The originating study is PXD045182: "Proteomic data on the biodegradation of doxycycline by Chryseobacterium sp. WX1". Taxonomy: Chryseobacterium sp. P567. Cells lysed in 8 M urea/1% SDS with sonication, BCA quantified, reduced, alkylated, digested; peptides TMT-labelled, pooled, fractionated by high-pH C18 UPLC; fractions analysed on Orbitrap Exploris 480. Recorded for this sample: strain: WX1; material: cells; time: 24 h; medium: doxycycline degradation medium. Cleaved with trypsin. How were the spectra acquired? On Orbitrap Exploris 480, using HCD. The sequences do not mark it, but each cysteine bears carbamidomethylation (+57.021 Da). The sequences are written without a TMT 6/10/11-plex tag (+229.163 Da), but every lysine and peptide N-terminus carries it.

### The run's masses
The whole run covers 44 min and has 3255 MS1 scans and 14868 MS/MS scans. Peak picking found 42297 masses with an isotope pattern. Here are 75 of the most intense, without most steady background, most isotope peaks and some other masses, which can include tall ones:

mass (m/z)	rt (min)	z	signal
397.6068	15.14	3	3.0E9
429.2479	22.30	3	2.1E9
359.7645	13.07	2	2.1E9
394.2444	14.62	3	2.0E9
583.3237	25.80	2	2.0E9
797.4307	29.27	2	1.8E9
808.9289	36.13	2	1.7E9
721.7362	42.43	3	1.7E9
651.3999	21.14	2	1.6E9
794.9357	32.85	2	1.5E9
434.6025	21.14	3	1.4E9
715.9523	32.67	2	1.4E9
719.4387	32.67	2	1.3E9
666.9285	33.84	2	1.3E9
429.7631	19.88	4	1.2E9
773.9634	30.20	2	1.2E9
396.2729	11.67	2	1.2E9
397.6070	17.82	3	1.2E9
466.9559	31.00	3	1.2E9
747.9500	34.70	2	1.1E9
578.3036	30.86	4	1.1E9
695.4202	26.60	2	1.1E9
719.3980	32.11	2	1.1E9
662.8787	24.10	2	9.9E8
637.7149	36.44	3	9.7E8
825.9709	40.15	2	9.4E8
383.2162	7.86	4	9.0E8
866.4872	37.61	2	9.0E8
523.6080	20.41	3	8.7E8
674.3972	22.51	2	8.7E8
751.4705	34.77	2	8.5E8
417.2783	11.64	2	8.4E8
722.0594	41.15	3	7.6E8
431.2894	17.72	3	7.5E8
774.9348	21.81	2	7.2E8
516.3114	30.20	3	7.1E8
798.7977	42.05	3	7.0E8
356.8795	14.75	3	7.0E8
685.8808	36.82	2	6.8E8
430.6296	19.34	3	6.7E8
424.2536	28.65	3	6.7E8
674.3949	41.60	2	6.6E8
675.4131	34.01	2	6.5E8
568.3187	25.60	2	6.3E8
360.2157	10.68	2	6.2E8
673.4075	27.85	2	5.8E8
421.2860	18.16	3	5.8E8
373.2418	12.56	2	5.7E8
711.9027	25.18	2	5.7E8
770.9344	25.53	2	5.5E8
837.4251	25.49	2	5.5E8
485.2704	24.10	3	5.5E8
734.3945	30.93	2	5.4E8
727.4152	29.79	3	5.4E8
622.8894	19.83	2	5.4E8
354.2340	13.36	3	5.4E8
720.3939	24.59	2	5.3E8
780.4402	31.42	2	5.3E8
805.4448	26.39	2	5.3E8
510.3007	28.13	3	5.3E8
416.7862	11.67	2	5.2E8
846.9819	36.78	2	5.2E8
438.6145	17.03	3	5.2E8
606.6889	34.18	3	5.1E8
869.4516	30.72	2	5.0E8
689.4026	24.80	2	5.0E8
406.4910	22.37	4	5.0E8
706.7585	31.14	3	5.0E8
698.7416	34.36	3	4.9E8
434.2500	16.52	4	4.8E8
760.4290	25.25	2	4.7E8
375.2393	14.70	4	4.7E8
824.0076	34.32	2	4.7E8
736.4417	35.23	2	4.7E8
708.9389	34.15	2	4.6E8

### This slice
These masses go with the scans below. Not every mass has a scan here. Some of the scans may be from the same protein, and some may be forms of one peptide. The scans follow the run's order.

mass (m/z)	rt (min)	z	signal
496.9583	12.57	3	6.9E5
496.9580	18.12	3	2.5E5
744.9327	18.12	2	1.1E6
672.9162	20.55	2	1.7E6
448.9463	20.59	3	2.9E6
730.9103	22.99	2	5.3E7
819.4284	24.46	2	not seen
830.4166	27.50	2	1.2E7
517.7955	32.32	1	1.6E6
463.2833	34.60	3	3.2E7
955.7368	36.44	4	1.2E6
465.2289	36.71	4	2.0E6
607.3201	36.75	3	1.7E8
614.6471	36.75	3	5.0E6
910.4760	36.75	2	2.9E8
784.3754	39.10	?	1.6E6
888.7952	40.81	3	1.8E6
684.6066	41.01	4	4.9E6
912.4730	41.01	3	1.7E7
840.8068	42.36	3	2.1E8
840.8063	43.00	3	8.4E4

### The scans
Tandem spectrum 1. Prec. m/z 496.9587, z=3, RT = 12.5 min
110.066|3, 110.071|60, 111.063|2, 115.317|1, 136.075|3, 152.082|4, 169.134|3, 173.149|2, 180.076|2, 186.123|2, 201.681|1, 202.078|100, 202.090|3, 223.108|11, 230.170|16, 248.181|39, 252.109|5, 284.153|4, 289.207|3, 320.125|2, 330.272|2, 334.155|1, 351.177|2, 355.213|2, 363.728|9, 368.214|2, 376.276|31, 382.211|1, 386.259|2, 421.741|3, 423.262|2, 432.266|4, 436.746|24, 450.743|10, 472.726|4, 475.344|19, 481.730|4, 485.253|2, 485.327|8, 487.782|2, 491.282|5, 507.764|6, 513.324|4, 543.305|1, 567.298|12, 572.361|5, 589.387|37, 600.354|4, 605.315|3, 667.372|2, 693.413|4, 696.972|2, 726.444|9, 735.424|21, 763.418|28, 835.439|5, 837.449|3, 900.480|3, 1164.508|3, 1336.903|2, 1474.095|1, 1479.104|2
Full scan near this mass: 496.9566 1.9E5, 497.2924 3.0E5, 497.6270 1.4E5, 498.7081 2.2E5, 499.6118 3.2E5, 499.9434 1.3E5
Shortlist:
  SYSPVHNVK: strong, 95%
Protein: prolyl oligopeptidase (EU348_13480, A0A411DP54, Chryseobacterium indologenes)
Interpreted peaks: 376.276 y1, 475.344 y2, 589.387 y3, 726.444 y4, 363.728 y4²⁺, 567.298 b3, 763.418 b5, 900.480 b6, 450.743 b6²⁺, 507.764 b7²⁺, 572.361 y3-NH3, 355.213 y4-NH3²⁺, 289.207 a1, 735.424 a5, 491.282 precursor-NH3³⁺, 252.109 internal HN, 351.177 internal VHN, 110.071 imm. H, 136.075 imm. Y, 230.170 whole tag

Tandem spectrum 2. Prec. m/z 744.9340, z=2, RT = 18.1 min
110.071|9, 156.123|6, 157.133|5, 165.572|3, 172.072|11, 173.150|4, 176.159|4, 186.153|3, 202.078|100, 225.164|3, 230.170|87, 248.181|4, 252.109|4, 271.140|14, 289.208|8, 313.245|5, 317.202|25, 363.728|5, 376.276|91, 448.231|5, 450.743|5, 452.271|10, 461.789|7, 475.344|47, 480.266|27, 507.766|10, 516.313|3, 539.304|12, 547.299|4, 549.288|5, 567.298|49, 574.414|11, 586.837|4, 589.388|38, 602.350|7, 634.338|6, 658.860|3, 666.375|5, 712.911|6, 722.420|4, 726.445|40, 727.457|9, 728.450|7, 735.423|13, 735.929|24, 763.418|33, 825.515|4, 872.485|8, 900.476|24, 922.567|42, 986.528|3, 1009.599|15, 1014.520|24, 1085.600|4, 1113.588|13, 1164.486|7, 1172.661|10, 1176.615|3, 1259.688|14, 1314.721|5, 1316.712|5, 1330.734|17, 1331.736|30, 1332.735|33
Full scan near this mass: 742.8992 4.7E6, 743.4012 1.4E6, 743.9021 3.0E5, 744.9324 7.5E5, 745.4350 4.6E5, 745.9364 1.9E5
The same neutral mass as scan 1, in a different charge state, but 6 min later. Recurring here: that scan's b6, b6²⁺, b7²⁺, y1, y2, y3, y4 and y4²⁺.
Shortlist:
  SYSPVHNVK: very strong, 99%
Protein: prolyl oligopeptidase (EU348_13480, A0A411DP54, Chryseobacterium indologenes)
Interpreted peaks: 376.276 y1, 475.344 y2, 589.388 y3, 726.445 y4, 363.728 y4²⁺, 825.515 y5, 922.567 y6, 461.789 y6²⁺, 1009.599 y7, 1172.661 y8, 586.837 y8²⁺, 317.202 b1, 480.266 b2, 567.298 b3, 763.418 b5, 900.476 b6, 450.743 b6²⁺, 1014.520 b7, 507.766 b7²⁺, 1113.588 b8, 549.288 b3-H2O, 289.208 a1, 452.271 a2, 539.304 a3, 735.423 a5, 872.485 a6, 986.528 a7, 1085.600 a8, 735.929 precursor-H2O²⁺, 252.109 internal HN, 448.231 internal PVHN, 547.299 internal PVHNV, 110.071 imm. H, 230.170 whole tag

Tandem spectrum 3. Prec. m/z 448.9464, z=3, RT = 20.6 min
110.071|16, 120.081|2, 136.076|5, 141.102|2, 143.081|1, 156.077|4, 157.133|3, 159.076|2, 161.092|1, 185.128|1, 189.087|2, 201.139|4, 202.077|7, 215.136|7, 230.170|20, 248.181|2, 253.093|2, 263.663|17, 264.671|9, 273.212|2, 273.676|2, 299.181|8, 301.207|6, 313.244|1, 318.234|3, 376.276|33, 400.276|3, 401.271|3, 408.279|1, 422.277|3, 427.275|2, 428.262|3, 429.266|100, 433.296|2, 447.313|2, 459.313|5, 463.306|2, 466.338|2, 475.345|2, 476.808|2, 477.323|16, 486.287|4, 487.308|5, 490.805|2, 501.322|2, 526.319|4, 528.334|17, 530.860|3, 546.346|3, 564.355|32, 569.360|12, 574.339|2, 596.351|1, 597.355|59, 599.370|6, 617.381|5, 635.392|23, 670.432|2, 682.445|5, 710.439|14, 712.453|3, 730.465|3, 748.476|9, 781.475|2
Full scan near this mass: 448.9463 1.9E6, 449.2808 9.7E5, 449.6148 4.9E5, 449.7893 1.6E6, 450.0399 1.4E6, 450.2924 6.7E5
Shortlist:
  AQPALASTK: very strong, 99%
Protein: META domain-containing protein (EU348_10335, A0A411DMH5, Chryseobacterium indologenes)
Interpreted peaks: 376.276 y1, 477.323 y2, 564.355 y3, 635.392 y4, 748.476 y5, 301.207 b1, 429.266 b2, 526.319 b3, 597.355 b4, 710.439 b5, 781.475 b6, 459.313 y2-H2O, 546.346 y3-H2O, 273.676 y3-H2O²⁺, 617.381 y4-H2O, 730.465 y5-H2O, 273.212 a1, 401.271 a2, 569.360 a4, 682.445 a5, 157.133 internal AL-CO, 159.076 internal AS, 161.092 internal ST-CO, 185.128 internal AL, 189.087 internal ST, 230.170 whole tag

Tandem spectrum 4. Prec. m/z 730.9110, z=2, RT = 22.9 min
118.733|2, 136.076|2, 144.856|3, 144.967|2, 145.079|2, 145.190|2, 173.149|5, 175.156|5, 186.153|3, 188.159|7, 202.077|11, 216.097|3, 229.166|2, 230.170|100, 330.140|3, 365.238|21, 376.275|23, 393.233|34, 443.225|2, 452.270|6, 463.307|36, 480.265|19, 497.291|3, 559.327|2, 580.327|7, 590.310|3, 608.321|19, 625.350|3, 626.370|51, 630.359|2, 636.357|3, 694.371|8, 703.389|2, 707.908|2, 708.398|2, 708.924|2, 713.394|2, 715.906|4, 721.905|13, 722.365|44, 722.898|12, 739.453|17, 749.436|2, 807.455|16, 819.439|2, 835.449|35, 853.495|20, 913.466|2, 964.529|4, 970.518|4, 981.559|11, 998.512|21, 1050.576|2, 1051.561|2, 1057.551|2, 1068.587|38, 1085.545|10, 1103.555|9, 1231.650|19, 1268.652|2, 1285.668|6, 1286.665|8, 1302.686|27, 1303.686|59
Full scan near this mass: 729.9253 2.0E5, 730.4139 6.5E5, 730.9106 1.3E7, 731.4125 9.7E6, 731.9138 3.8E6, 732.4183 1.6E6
Shortlist:
  YSQNLYSK: moderate, 65%
  YSQNYLSK: very weak, 10%
  none of these: very weak, 25%
These differ by one swap of neighbours.
Interpreted peaks (top candidate): 376.275 y1, 463.307 y2, 626.370 y3, 739.453 y4, 853.495 y5, 981.559 y6, 1068.587 y7, 393.233 b1, 480.265 b2, 608.321 b3, 722.365 b4, 835.449 b5, 998.512 b6, 1085.545 b7, 964.529 y6-NH3, 1050.576 y7-H2O, 1051.561 y7-NH3, 590.310 b3-H2O, 365.238 a1, 452.270 a2, 580.327 a3, 694.371 a4, 807.455 a5, 970.518 a6, 1057.551 a7, 721.905 precursor-H2O²⁺, 216.097 internal SQ, 330.140 internal SQN, 443.225 internal SQNL, 136.076 imm. Y, 230.170 whole tag

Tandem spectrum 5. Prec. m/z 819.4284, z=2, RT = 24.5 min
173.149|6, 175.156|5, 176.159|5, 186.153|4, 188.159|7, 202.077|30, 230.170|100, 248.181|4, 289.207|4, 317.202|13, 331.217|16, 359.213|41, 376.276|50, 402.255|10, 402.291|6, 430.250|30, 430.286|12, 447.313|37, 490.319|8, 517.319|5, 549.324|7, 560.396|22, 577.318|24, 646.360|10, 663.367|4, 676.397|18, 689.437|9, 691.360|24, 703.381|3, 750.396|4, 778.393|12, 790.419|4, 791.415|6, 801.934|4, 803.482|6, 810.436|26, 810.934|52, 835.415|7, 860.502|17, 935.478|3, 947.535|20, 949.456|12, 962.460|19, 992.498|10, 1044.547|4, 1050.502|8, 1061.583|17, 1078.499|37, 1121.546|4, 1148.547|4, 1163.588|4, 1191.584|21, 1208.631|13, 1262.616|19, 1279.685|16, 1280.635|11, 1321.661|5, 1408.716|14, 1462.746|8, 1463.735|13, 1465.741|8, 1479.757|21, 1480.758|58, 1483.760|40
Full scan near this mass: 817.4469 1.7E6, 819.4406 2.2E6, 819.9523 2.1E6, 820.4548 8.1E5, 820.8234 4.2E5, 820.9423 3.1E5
Shortlist:
  SISEGGSDWNK: very strong, 99%
Protein: prolyl oligopeptidase (EU348_13480, A0A411DP54, Chryseobacterium indologenes)
Interpreted peaks: 376.276 y1, 490.319 y2, 676.397 y3, 935.478 y6, 992.498 y7, 1121.546 y8, 1321.661 y10, 317.202 b1, 430.286 b2, 517.319 b3, 646.360 b4, 703.381 b5, 962.460 b8, 1148.547 b9, 289.207 a1, 402.291 a2, 230.170 whole tag

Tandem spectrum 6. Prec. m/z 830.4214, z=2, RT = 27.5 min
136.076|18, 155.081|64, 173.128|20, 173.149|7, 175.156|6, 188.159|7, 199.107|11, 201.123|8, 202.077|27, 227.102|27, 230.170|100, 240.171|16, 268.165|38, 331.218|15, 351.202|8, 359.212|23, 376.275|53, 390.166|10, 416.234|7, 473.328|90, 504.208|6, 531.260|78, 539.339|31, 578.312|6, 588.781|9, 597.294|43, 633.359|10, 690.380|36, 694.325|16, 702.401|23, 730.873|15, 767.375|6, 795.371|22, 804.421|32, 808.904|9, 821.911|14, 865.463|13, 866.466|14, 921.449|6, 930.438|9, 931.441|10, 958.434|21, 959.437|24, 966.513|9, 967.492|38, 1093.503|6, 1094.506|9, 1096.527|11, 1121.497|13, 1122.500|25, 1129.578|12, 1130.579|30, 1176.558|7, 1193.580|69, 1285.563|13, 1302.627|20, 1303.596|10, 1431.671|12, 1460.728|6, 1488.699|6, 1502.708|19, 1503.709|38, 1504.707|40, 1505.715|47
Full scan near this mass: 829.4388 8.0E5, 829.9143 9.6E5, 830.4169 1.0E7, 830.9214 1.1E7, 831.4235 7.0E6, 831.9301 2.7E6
Shortlist:
  EGDYTYYYK: very strong, 99%
Protein: prolyl oligopeptidase (EU348_13480, A0A411DP54, Chryseobacterium indologenes)
Interpreted peaks: 376.275 y1, 539.339 y2, 702.401 y3, 865.463 y4, 966.513 y5, 1129.578 y6, 359.212 b1, 416.234 b2, 531.260 b3, 694.325 b4, 795.371 b5, 958.434 b6, 1121.497 b7, 331.218 a1, 767.375 a5, 930.438 a6, 1093.503 a7, 821.911 precursor-NH3²⁺, 136.076 imm. Y, 230.170 whole tag, 866.466 y4 M+1, 931.441 a6 M+1, 959.437 b6 M+1

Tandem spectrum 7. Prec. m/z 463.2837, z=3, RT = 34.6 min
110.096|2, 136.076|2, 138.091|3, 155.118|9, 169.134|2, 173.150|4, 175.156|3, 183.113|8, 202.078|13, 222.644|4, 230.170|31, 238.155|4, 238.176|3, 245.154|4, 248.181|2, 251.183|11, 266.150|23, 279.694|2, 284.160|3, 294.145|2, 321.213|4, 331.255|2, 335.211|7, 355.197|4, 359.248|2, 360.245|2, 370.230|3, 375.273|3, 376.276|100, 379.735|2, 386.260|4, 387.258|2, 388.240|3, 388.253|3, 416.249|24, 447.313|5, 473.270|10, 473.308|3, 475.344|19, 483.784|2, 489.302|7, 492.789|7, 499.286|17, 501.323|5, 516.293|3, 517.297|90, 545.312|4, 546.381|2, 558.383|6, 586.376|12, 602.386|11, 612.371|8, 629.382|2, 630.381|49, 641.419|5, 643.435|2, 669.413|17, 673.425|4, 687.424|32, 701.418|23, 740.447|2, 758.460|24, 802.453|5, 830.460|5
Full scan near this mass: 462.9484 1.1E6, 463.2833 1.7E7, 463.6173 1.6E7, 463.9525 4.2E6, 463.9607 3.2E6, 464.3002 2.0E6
Shortlist:
  WTLAET[-18.0106]VK: strong, 90%
Protein: META domain-containing protein (EU348_10335, A0A411DMH5, Chryseobacterium indologenes)
Interpreted peaks: 376.276 y1, 475.344 y2, 238.176 y2²⁺, 558.383 y3, 279.694 y3²⁺, 687.424 y4, 758.460 y5, 379.735 y5²⁺, 416.249 b1, 517.297 b2, 630.381 b3, 701.418 b4, 830.460 b5, 359.248 y1-NH3, 669.413 y4-H2O, 335.211 y4-H2O²⁺, 740.447 y5-H2O, 499.286 b2-H2O, 612.371 b3-H2O, 388.253 a1, 489.302 a2, 602.386 a3, 673.425 a4, 155.118 internal T[-18.0106]V-CO, 183.113 internal T[-18.0106]V, 230.170 whole tag

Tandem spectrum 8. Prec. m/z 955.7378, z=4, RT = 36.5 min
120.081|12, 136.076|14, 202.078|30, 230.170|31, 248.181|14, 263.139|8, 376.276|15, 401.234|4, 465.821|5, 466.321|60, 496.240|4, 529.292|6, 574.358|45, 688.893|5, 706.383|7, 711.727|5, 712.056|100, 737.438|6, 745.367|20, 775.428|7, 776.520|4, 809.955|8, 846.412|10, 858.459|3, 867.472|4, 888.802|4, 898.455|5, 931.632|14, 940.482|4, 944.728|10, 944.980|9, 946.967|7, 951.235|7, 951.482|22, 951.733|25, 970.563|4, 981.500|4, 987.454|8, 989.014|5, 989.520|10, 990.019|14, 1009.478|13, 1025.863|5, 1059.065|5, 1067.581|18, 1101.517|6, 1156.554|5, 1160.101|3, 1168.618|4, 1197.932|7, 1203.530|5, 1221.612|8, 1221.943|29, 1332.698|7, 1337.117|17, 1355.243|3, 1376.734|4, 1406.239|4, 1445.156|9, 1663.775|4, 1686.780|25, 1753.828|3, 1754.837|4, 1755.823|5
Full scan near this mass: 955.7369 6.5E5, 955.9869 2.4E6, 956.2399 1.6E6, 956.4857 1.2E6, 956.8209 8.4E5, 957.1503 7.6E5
Shortlist:
  GNQTDTYFGTAVSDPFRDLENDSEPTKK: very strong, 99%
Protein: prolyl oligopeptidase (EU348_13480, A0A411DP54, Chryseobacterium indologenes)
Interpreted peaks: 376.276 y1, 931.632 y4, 466.321 y4²⁺, 574.358 y6²⁺, 688.893 y8²⁺, 809.955 y10²⁺, 867.472 y11²⁺, 1067.581 y14²⁺, 712.056 y14³⁺, 1168.618 y16²⁺, 1332.698 y20²⁺, 888.802 y20³⁺, 1406.239 y21²⁺, 1025.863 y23³⁺, 401.234 b2, 529.292 b3, 745.367 b5, 846.412 b6, 1009.478 b7, 1156.554 b8, 1686.780 b14, 1101.517 b18²⁺, 1337.117 b22²⁺, 1445.156 b24²⁺, 858.459 y11-H2O²⁺, 1059.065 y14-NH3²⁺, 1160.101 y16-NH3²⁺, 951.235 precursor-H2O⁴⁺, 951.482 precursor-NH3⁴⁺, 120.081 imm. F, 136.076 imm. Y, 230.170 whole tag, 951.733 precursor-NH3⁴⁺ M+1

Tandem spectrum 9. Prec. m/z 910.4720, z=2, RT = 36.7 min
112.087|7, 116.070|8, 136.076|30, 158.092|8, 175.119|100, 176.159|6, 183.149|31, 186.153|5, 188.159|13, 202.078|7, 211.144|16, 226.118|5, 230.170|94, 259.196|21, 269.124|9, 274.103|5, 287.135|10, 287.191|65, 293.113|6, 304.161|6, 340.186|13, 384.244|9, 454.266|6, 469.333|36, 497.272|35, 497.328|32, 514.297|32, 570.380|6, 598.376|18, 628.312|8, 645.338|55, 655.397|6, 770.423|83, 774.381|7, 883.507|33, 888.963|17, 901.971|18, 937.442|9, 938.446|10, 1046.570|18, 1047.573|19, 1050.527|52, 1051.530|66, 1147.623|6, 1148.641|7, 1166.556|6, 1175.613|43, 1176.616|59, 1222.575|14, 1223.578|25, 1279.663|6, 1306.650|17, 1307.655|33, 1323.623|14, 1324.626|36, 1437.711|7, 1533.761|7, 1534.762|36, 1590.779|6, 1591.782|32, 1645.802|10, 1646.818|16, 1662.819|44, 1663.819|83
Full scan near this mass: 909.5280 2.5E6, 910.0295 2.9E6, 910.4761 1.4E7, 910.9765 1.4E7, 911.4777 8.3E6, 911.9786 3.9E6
Shortlist:
  GPITGDLYEMPLER: very strong, 99%
Protein: ATP synthase subunit alpha (atpA, A0A411DI82, Chryseobacterium indologenes)
Interpreted peaks: 175.119 y1, 304.161 y2, 514.297 y4, 645.338 y5, 774.381 y6, 937.442 y7, 1050.527 y8, 1222.575 y10, 1323.623 y11, 1533.761 y13, 287.191 b1, 384.244 b2, 497.328 b3, 598.376 b4, 655.397 b5, 770.423 b6, 883.507 b7, 1046.570 b8, 1175.613 b9, 1306.650 b10, 158.092 y1-NH3, 287.135 y2-NH3, 497.272 y4-NH3, 628.312 y5-NH3, 259.196 a1, 469.333 a3, 570.380 a4, 1147.623 a9, 183.149 internal PI-CO, 211.144 internal PI, 274.103 internal TGD, 293.113 internal YE, 340.186 internal PLE, 112.087 imm. R-NH3, 136.076 imm. Y, 230.170 whole tag, 938.446 y7 M+1, 1047.573 b8 M+1, 1051.530 y8 M+1, 1176.616 b9 M+1

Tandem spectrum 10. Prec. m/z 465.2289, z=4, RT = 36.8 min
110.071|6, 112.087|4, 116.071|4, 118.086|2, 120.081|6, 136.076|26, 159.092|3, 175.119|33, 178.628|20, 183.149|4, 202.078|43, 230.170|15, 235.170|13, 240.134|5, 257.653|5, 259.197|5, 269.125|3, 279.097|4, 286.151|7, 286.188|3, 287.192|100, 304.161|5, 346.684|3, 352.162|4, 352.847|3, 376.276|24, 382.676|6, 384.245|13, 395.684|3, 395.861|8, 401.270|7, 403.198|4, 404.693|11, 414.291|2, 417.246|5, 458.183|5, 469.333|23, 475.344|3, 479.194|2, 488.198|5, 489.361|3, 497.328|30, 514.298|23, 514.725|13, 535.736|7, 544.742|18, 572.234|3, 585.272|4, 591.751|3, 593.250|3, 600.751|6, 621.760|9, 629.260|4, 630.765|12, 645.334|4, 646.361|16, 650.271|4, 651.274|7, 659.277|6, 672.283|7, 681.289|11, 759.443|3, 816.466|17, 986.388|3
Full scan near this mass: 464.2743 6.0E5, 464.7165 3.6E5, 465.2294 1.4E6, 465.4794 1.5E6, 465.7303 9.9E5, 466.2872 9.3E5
Relative to scan 9, the neutral mass is about 37.96 Da heavier. The peaks in common include that scan's b1, b2, b3, y1, y2, y4 and y5.
Shortlist:
  GPITGDLYEMPLER plus a calcium ion in place of two protons (+37.947 Da), site not determined: strong, 90%
Protein: ATP synthase subunit alpha (atpA, A0A411DI82, Chryseobacterium indologenes)
Interpreted peaks: 175.119 y1, 304.161 y2, 417.246 y3, 514.298 y4, 257.653 y4²⁺, 645.334 y5, 488.198 y7²⁺, 544.742 y8²⁺, 630.765 y10²⁺, 681.289 y11²⁺, 287.192 b1, 384.245 b2, 497.328 b3, 286.151 y2-H2O, 479.194 y7-H2O²⁺, 535.736 y8-H2O²⁺, 593.250 y9-H2O²⁺, 621.760 y10-H2O²⁺, 672.283 y11-H2O²⁺, 259.197 a1, 469.333 a3, 112.087 imm. R-NH3, 136.076 imm. Y, 230.170 whole tag

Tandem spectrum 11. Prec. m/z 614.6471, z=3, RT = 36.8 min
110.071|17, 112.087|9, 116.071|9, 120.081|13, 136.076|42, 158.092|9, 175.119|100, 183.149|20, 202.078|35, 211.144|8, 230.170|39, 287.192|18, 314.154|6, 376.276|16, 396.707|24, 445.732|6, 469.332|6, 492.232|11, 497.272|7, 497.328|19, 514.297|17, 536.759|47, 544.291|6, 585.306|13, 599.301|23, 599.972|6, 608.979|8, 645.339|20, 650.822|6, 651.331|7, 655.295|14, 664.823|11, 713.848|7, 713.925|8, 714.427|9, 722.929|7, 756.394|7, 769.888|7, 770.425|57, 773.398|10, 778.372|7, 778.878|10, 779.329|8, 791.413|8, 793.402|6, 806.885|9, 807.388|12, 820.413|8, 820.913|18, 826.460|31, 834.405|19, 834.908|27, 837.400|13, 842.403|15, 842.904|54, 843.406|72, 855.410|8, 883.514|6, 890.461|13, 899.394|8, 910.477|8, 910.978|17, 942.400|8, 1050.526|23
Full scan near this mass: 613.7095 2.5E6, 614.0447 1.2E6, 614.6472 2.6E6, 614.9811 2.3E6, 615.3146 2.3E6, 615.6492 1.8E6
Shortlist: not identified

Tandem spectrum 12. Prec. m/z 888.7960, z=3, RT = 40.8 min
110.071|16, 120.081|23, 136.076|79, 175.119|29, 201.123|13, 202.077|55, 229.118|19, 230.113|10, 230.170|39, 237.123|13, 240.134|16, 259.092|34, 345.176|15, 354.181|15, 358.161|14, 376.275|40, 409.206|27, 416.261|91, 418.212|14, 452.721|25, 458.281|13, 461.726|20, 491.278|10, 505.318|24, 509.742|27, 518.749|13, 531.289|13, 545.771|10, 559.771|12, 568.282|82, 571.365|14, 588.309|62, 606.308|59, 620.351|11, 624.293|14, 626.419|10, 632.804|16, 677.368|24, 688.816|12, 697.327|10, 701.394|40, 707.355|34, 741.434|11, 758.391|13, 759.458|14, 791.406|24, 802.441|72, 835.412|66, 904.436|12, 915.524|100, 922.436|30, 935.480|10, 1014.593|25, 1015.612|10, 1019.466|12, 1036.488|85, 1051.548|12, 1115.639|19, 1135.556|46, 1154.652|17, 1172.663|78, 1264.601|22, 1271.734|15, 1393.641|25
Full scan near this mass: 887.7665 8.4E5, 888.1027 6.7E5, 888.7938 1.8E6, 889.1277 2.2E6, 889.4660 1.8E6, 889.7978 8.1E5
Shortlist:
  NFDTQSNVEEVGTVLTIGDGIAR: very strong, 99%
Protein: ATP synthase subunit alpha (atpA, A0A411DI82, Chryseobacterium indologenes)
Interpreted peaks: 175.119 y1, 416.261 y4, 531.289 y5, 588.309 y6, 701.394 y7, 802.441 y8, 915.524 y9, 1014.593 y10, 1115.639 y11, 1172.663 y12, 1271.734 y13, 491.278 b2, 606.308 b3, 707.355 b4, 835.412 b5, 1036.488 b7, 1135.556 b8, 1264.601 b9, 1393.641 b10, 1154.652 y12-H2O, 904.436 b6-H2O, 1019.466 b7-NH3, 201.123 internal TV, 229.118 internal VE, 230.113 internal TQ, 259.092 internal EE, 358.161 internal VEE, 120.081 imm. F, 230.170 whole tag

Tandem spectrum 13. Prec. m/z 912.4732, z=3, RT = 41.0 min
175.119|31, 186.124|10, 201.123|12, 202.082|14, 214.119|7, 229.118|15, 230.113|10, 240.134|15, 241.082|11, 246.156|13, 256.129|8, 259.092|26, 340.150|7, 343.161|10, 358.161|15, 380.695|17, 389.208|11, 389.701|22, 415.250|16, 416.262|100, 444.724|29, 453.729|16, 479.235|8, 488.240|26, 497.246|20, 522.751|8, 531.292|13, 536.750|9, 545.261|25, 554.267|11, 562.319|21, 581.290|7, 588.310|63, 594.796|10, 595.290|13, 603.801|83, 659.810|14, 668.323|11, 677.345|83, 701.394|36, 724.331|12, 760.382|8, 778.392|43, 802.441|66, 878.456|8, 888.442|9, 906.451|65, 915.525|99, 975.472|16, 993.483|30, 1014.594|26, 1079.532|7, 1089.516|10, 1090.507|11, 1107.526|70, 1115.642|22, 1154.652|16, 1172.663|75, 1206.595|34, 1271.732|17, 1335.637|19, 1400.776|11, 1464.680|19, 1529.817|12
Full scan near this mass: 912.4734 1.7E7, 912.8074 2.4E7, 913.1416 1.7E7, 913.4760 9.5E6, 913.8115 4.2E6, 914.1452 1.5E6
Against scan 12, this peptide measures about 71.03 Da heavier. Shared peaks include that scan's y6, y7, y8, y9, y10, y11, y12 and y13. Shifted by that mass: that scan's b2 to 562.319 (b3 here), b3 to 677.345 (b4 here), b4 to 778.392 (b5 here), b5 to 906.451 (b6 here), b7 to 1107.526 (b8 here).
Shortlist:
  ANFDTQSNVEEVGTVLTIGDGIAR: very strong, 99%
Protein: ATP synthase subunit alpha (atpA, A0A411DI82, Chryseobacterium indologenes)
Interpreted peaks: 175.119 y1, 246.156 y2, 416.262 y4, 531.292 y5, 588.310 y6, 701.394 y7, 802.441 y8, 915.525 y9, 1014.594 y10, 1115.642 y11, 1172.663 y12, 1271.732 y13, 1400.776 y14, 1529.817 y15, 415.250 b2, 562.319 b3, 677.345 b4, 778.392 b5, 906.451 b6, 993.483 b7, 1107.526 b8, 1206.595 b9, 1335.637 b10, 1464.680 b11, 1154.652 y12-H2O, 760.382 b5-H2O, 888.442 b6-H2O, 975.472 b7-H2O, 1089.516 b8-H2O, 1090.507 b8-NH3, 878.456 a6, 1079.532 a8, 186.124 internal NV-CO, 201.123 internal TV, 202.082 internal SN, 214.119 internal NV, 229.118 internal VE, 230.113 internal TQ, 241.082 internal EE-H2O, 259.092 internal EE, 340.150 internal VEE-H2O, 343.161 internal NVE, 358.161 internal VEE

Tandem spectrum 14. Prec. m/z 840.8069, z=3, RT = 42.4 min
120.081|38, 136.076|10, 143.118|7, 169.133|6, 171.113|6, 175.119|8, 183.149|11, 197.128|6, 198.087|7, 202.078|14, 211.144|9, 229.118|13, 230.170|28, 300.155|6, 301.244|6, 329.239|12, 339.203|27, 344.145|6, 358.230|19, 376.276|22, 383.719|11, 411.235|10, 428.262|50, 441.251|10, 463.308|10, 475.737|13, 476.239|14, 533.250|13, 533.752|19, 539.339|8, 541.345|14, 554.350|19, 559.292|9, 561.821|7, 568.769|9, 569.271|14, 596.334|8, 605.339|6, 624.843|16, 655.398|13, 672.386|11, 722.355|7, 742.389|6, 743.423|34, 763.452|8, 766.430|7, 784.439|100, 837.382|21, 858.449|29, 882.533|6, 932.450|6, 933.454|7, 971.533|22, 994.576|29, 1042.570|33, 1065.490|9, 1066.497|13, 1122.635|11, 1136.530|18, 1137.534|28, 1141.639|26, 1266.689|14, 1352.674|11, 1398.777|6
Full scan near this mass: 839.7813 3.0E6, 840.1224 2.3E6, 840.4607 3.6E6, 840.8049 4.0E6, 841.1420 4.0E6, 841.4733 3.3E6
Shortlist:
  QPVTEPLQSGIVAIDAMIPVGR: very strong, 99%
Protein: ATP synthase subunit alpha (atpA, A0A411DI82, Chryseobacterium indologenes)
Interpreted peaks: 175.119 y1, 428.262 y4, 541.345 y5, 672.386 y6, 743.423 y7, 858.449 y8, 971.533 y9, 1042.570 y10, 1141.639 y11, 1398.777 y14, 358.230 b1, 554.350 b3, 655.398 b4, 784.439 b5, 994.576 b7, 1122.635 b8, 1266.689 b10, 411.235 y4-NH3, 766.430 b5-H2O, 143.118 internal GI-CO, 169.133 internal PV-CO, 171.113 internal GI, 183.149 internal PL-CO, 197.128 internal PV, 211.144 internal PL, 229.118 internal ID, 300.155 internal AID, 339.203 internal PLQ, 441.251 internal MIPV, 230.170 whole tag

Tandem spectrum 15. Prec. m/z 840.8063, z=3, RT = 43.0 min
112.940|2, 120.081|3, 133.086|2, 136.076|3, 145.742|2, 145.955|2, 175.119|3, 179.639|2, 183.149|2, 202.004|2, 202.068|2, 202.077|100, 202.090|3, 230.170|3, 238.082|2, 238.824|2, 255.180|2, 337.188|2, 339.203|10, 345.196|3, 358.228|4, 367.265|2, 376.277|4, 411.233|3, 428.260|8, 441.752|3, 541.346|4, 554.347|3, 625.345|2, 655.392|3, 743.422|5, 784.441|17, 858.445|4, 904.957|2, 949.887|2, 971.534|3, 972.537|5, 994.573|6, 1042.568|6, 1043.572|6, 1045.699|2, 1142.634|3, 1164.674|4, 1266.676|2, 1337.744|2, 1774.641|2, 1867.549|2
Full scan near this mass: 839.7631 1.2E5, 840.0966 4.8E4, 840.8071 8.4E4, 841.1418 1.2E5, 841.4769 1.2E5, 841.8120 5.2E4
Same precursor as scan 14. Recurring here: that scan's b10, y1, y4, y5, y7, y8, y9 and y10.
Shortlist:
  QPVTEPLQSGIVAIDAMIPVGR: very strong, 99%
Protein: ATP synthase subunit alpha (atpA, A0A411DI82, Chryseobacterium indologenes)
Interpreted peaks: 175.119 y1, 428.260 y4, 541.346 y5, 743.422 y7, 858.445 y8, 971.534 y9, 1042.568 y10, 358.228 b1, 554.347 b3, 655.392 b4, 784.441 b5, 994.573 b7, 1266.676 b10, 411.233 y4-NH3, 339.203 internal PLQ, 230.170 whole tag, 1043.572 y10 M+1

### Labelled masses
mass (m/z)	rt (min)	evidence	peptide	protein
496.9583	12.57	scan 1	SYSPVHNVK	prolyl oligopeptidase (A0A411DP54)
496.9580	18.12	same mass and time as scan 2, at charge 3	SYSPVHNVK	prolyl oligopeptidase (A0A411DP54)
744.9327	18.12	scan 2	SYSPVHNVK	prolyl oligopeptidase (A0A411DP54)
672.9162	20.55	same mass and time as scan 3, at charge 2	AQPALASTK	META domain-containing protein (A0A411DMH5)
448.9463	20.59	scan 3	AQPALASTK	META domain-containing protein (A0A411DMH5)
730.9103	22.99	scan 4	YSQNLYSK (uncertain)	-
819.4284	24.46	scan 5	SISEGGSDWNK	prolyl oligopeptidase (A0A411DP54)
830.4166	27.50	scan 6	EGDYTYYYK	prolyl oligopeptidase (A0A411DP54)
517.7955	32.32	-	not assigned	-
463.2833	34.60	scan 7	WTLAET[-18.0106]VK	META domain-containing protein (A0A411DMH5)
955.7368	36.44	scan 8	GNQTDTYFGTAVSDPFRDLENDSEPTKK	prolyl oligopeptidase (A0A411DP54)
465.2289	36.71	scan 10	GPITGDLYEMPLER plus a calcium ion in place of two protons (+37.947 Da), site not determined	atpA
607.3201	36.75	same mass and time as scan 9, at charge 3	GPITGDLYEMPLER	atpA
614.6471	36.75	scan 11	not assigned	-
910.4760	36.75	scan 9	GPITGDLYEMPLER	atpA
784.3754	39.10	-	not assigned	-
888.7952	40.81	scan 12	NFDTQSNVEEVGTVLTIGDGIAR	atpA
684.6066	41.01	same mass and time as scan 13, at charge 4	ANFDTQSNVEEVGTVLTIGDGIAR	atpA
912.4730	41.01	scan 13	ANFDTQSNVEEVGTVLTIGDGIAR	atpA
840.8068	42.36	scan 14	QPVTEPLQSGIVAIDAMIPVGR	atpA
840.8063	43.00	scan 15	QPVTEPLQSGIVAIDAMIPVGR	atpA

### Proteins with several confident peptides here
- Scans 1, 2, 5, 6 and 8: 4 peptides of prolyl oligopeptidase (EU348_13480, A0A411DP54, Chryseobacterium indologenes). These scans cover residues 31-58, 99-107, 159-169 and 613-621 of its 700 residues.
- Scans 3 and 7: 2 peptides of META domain-containing protein (EU348_10335, A0A411DMH5, Chryseobacterium indologenes). These scans cover residues 31-47 of its 136 residues.
- Scans 9, 10, 12, 13, 14 and 15: 4 peptides of ATP synthase subunit alpha (atpA, A0A411DI82, Chryseobacterium indologenes). These scans cover residues 18-41, 120-133 and 142-163 of its 525 residues.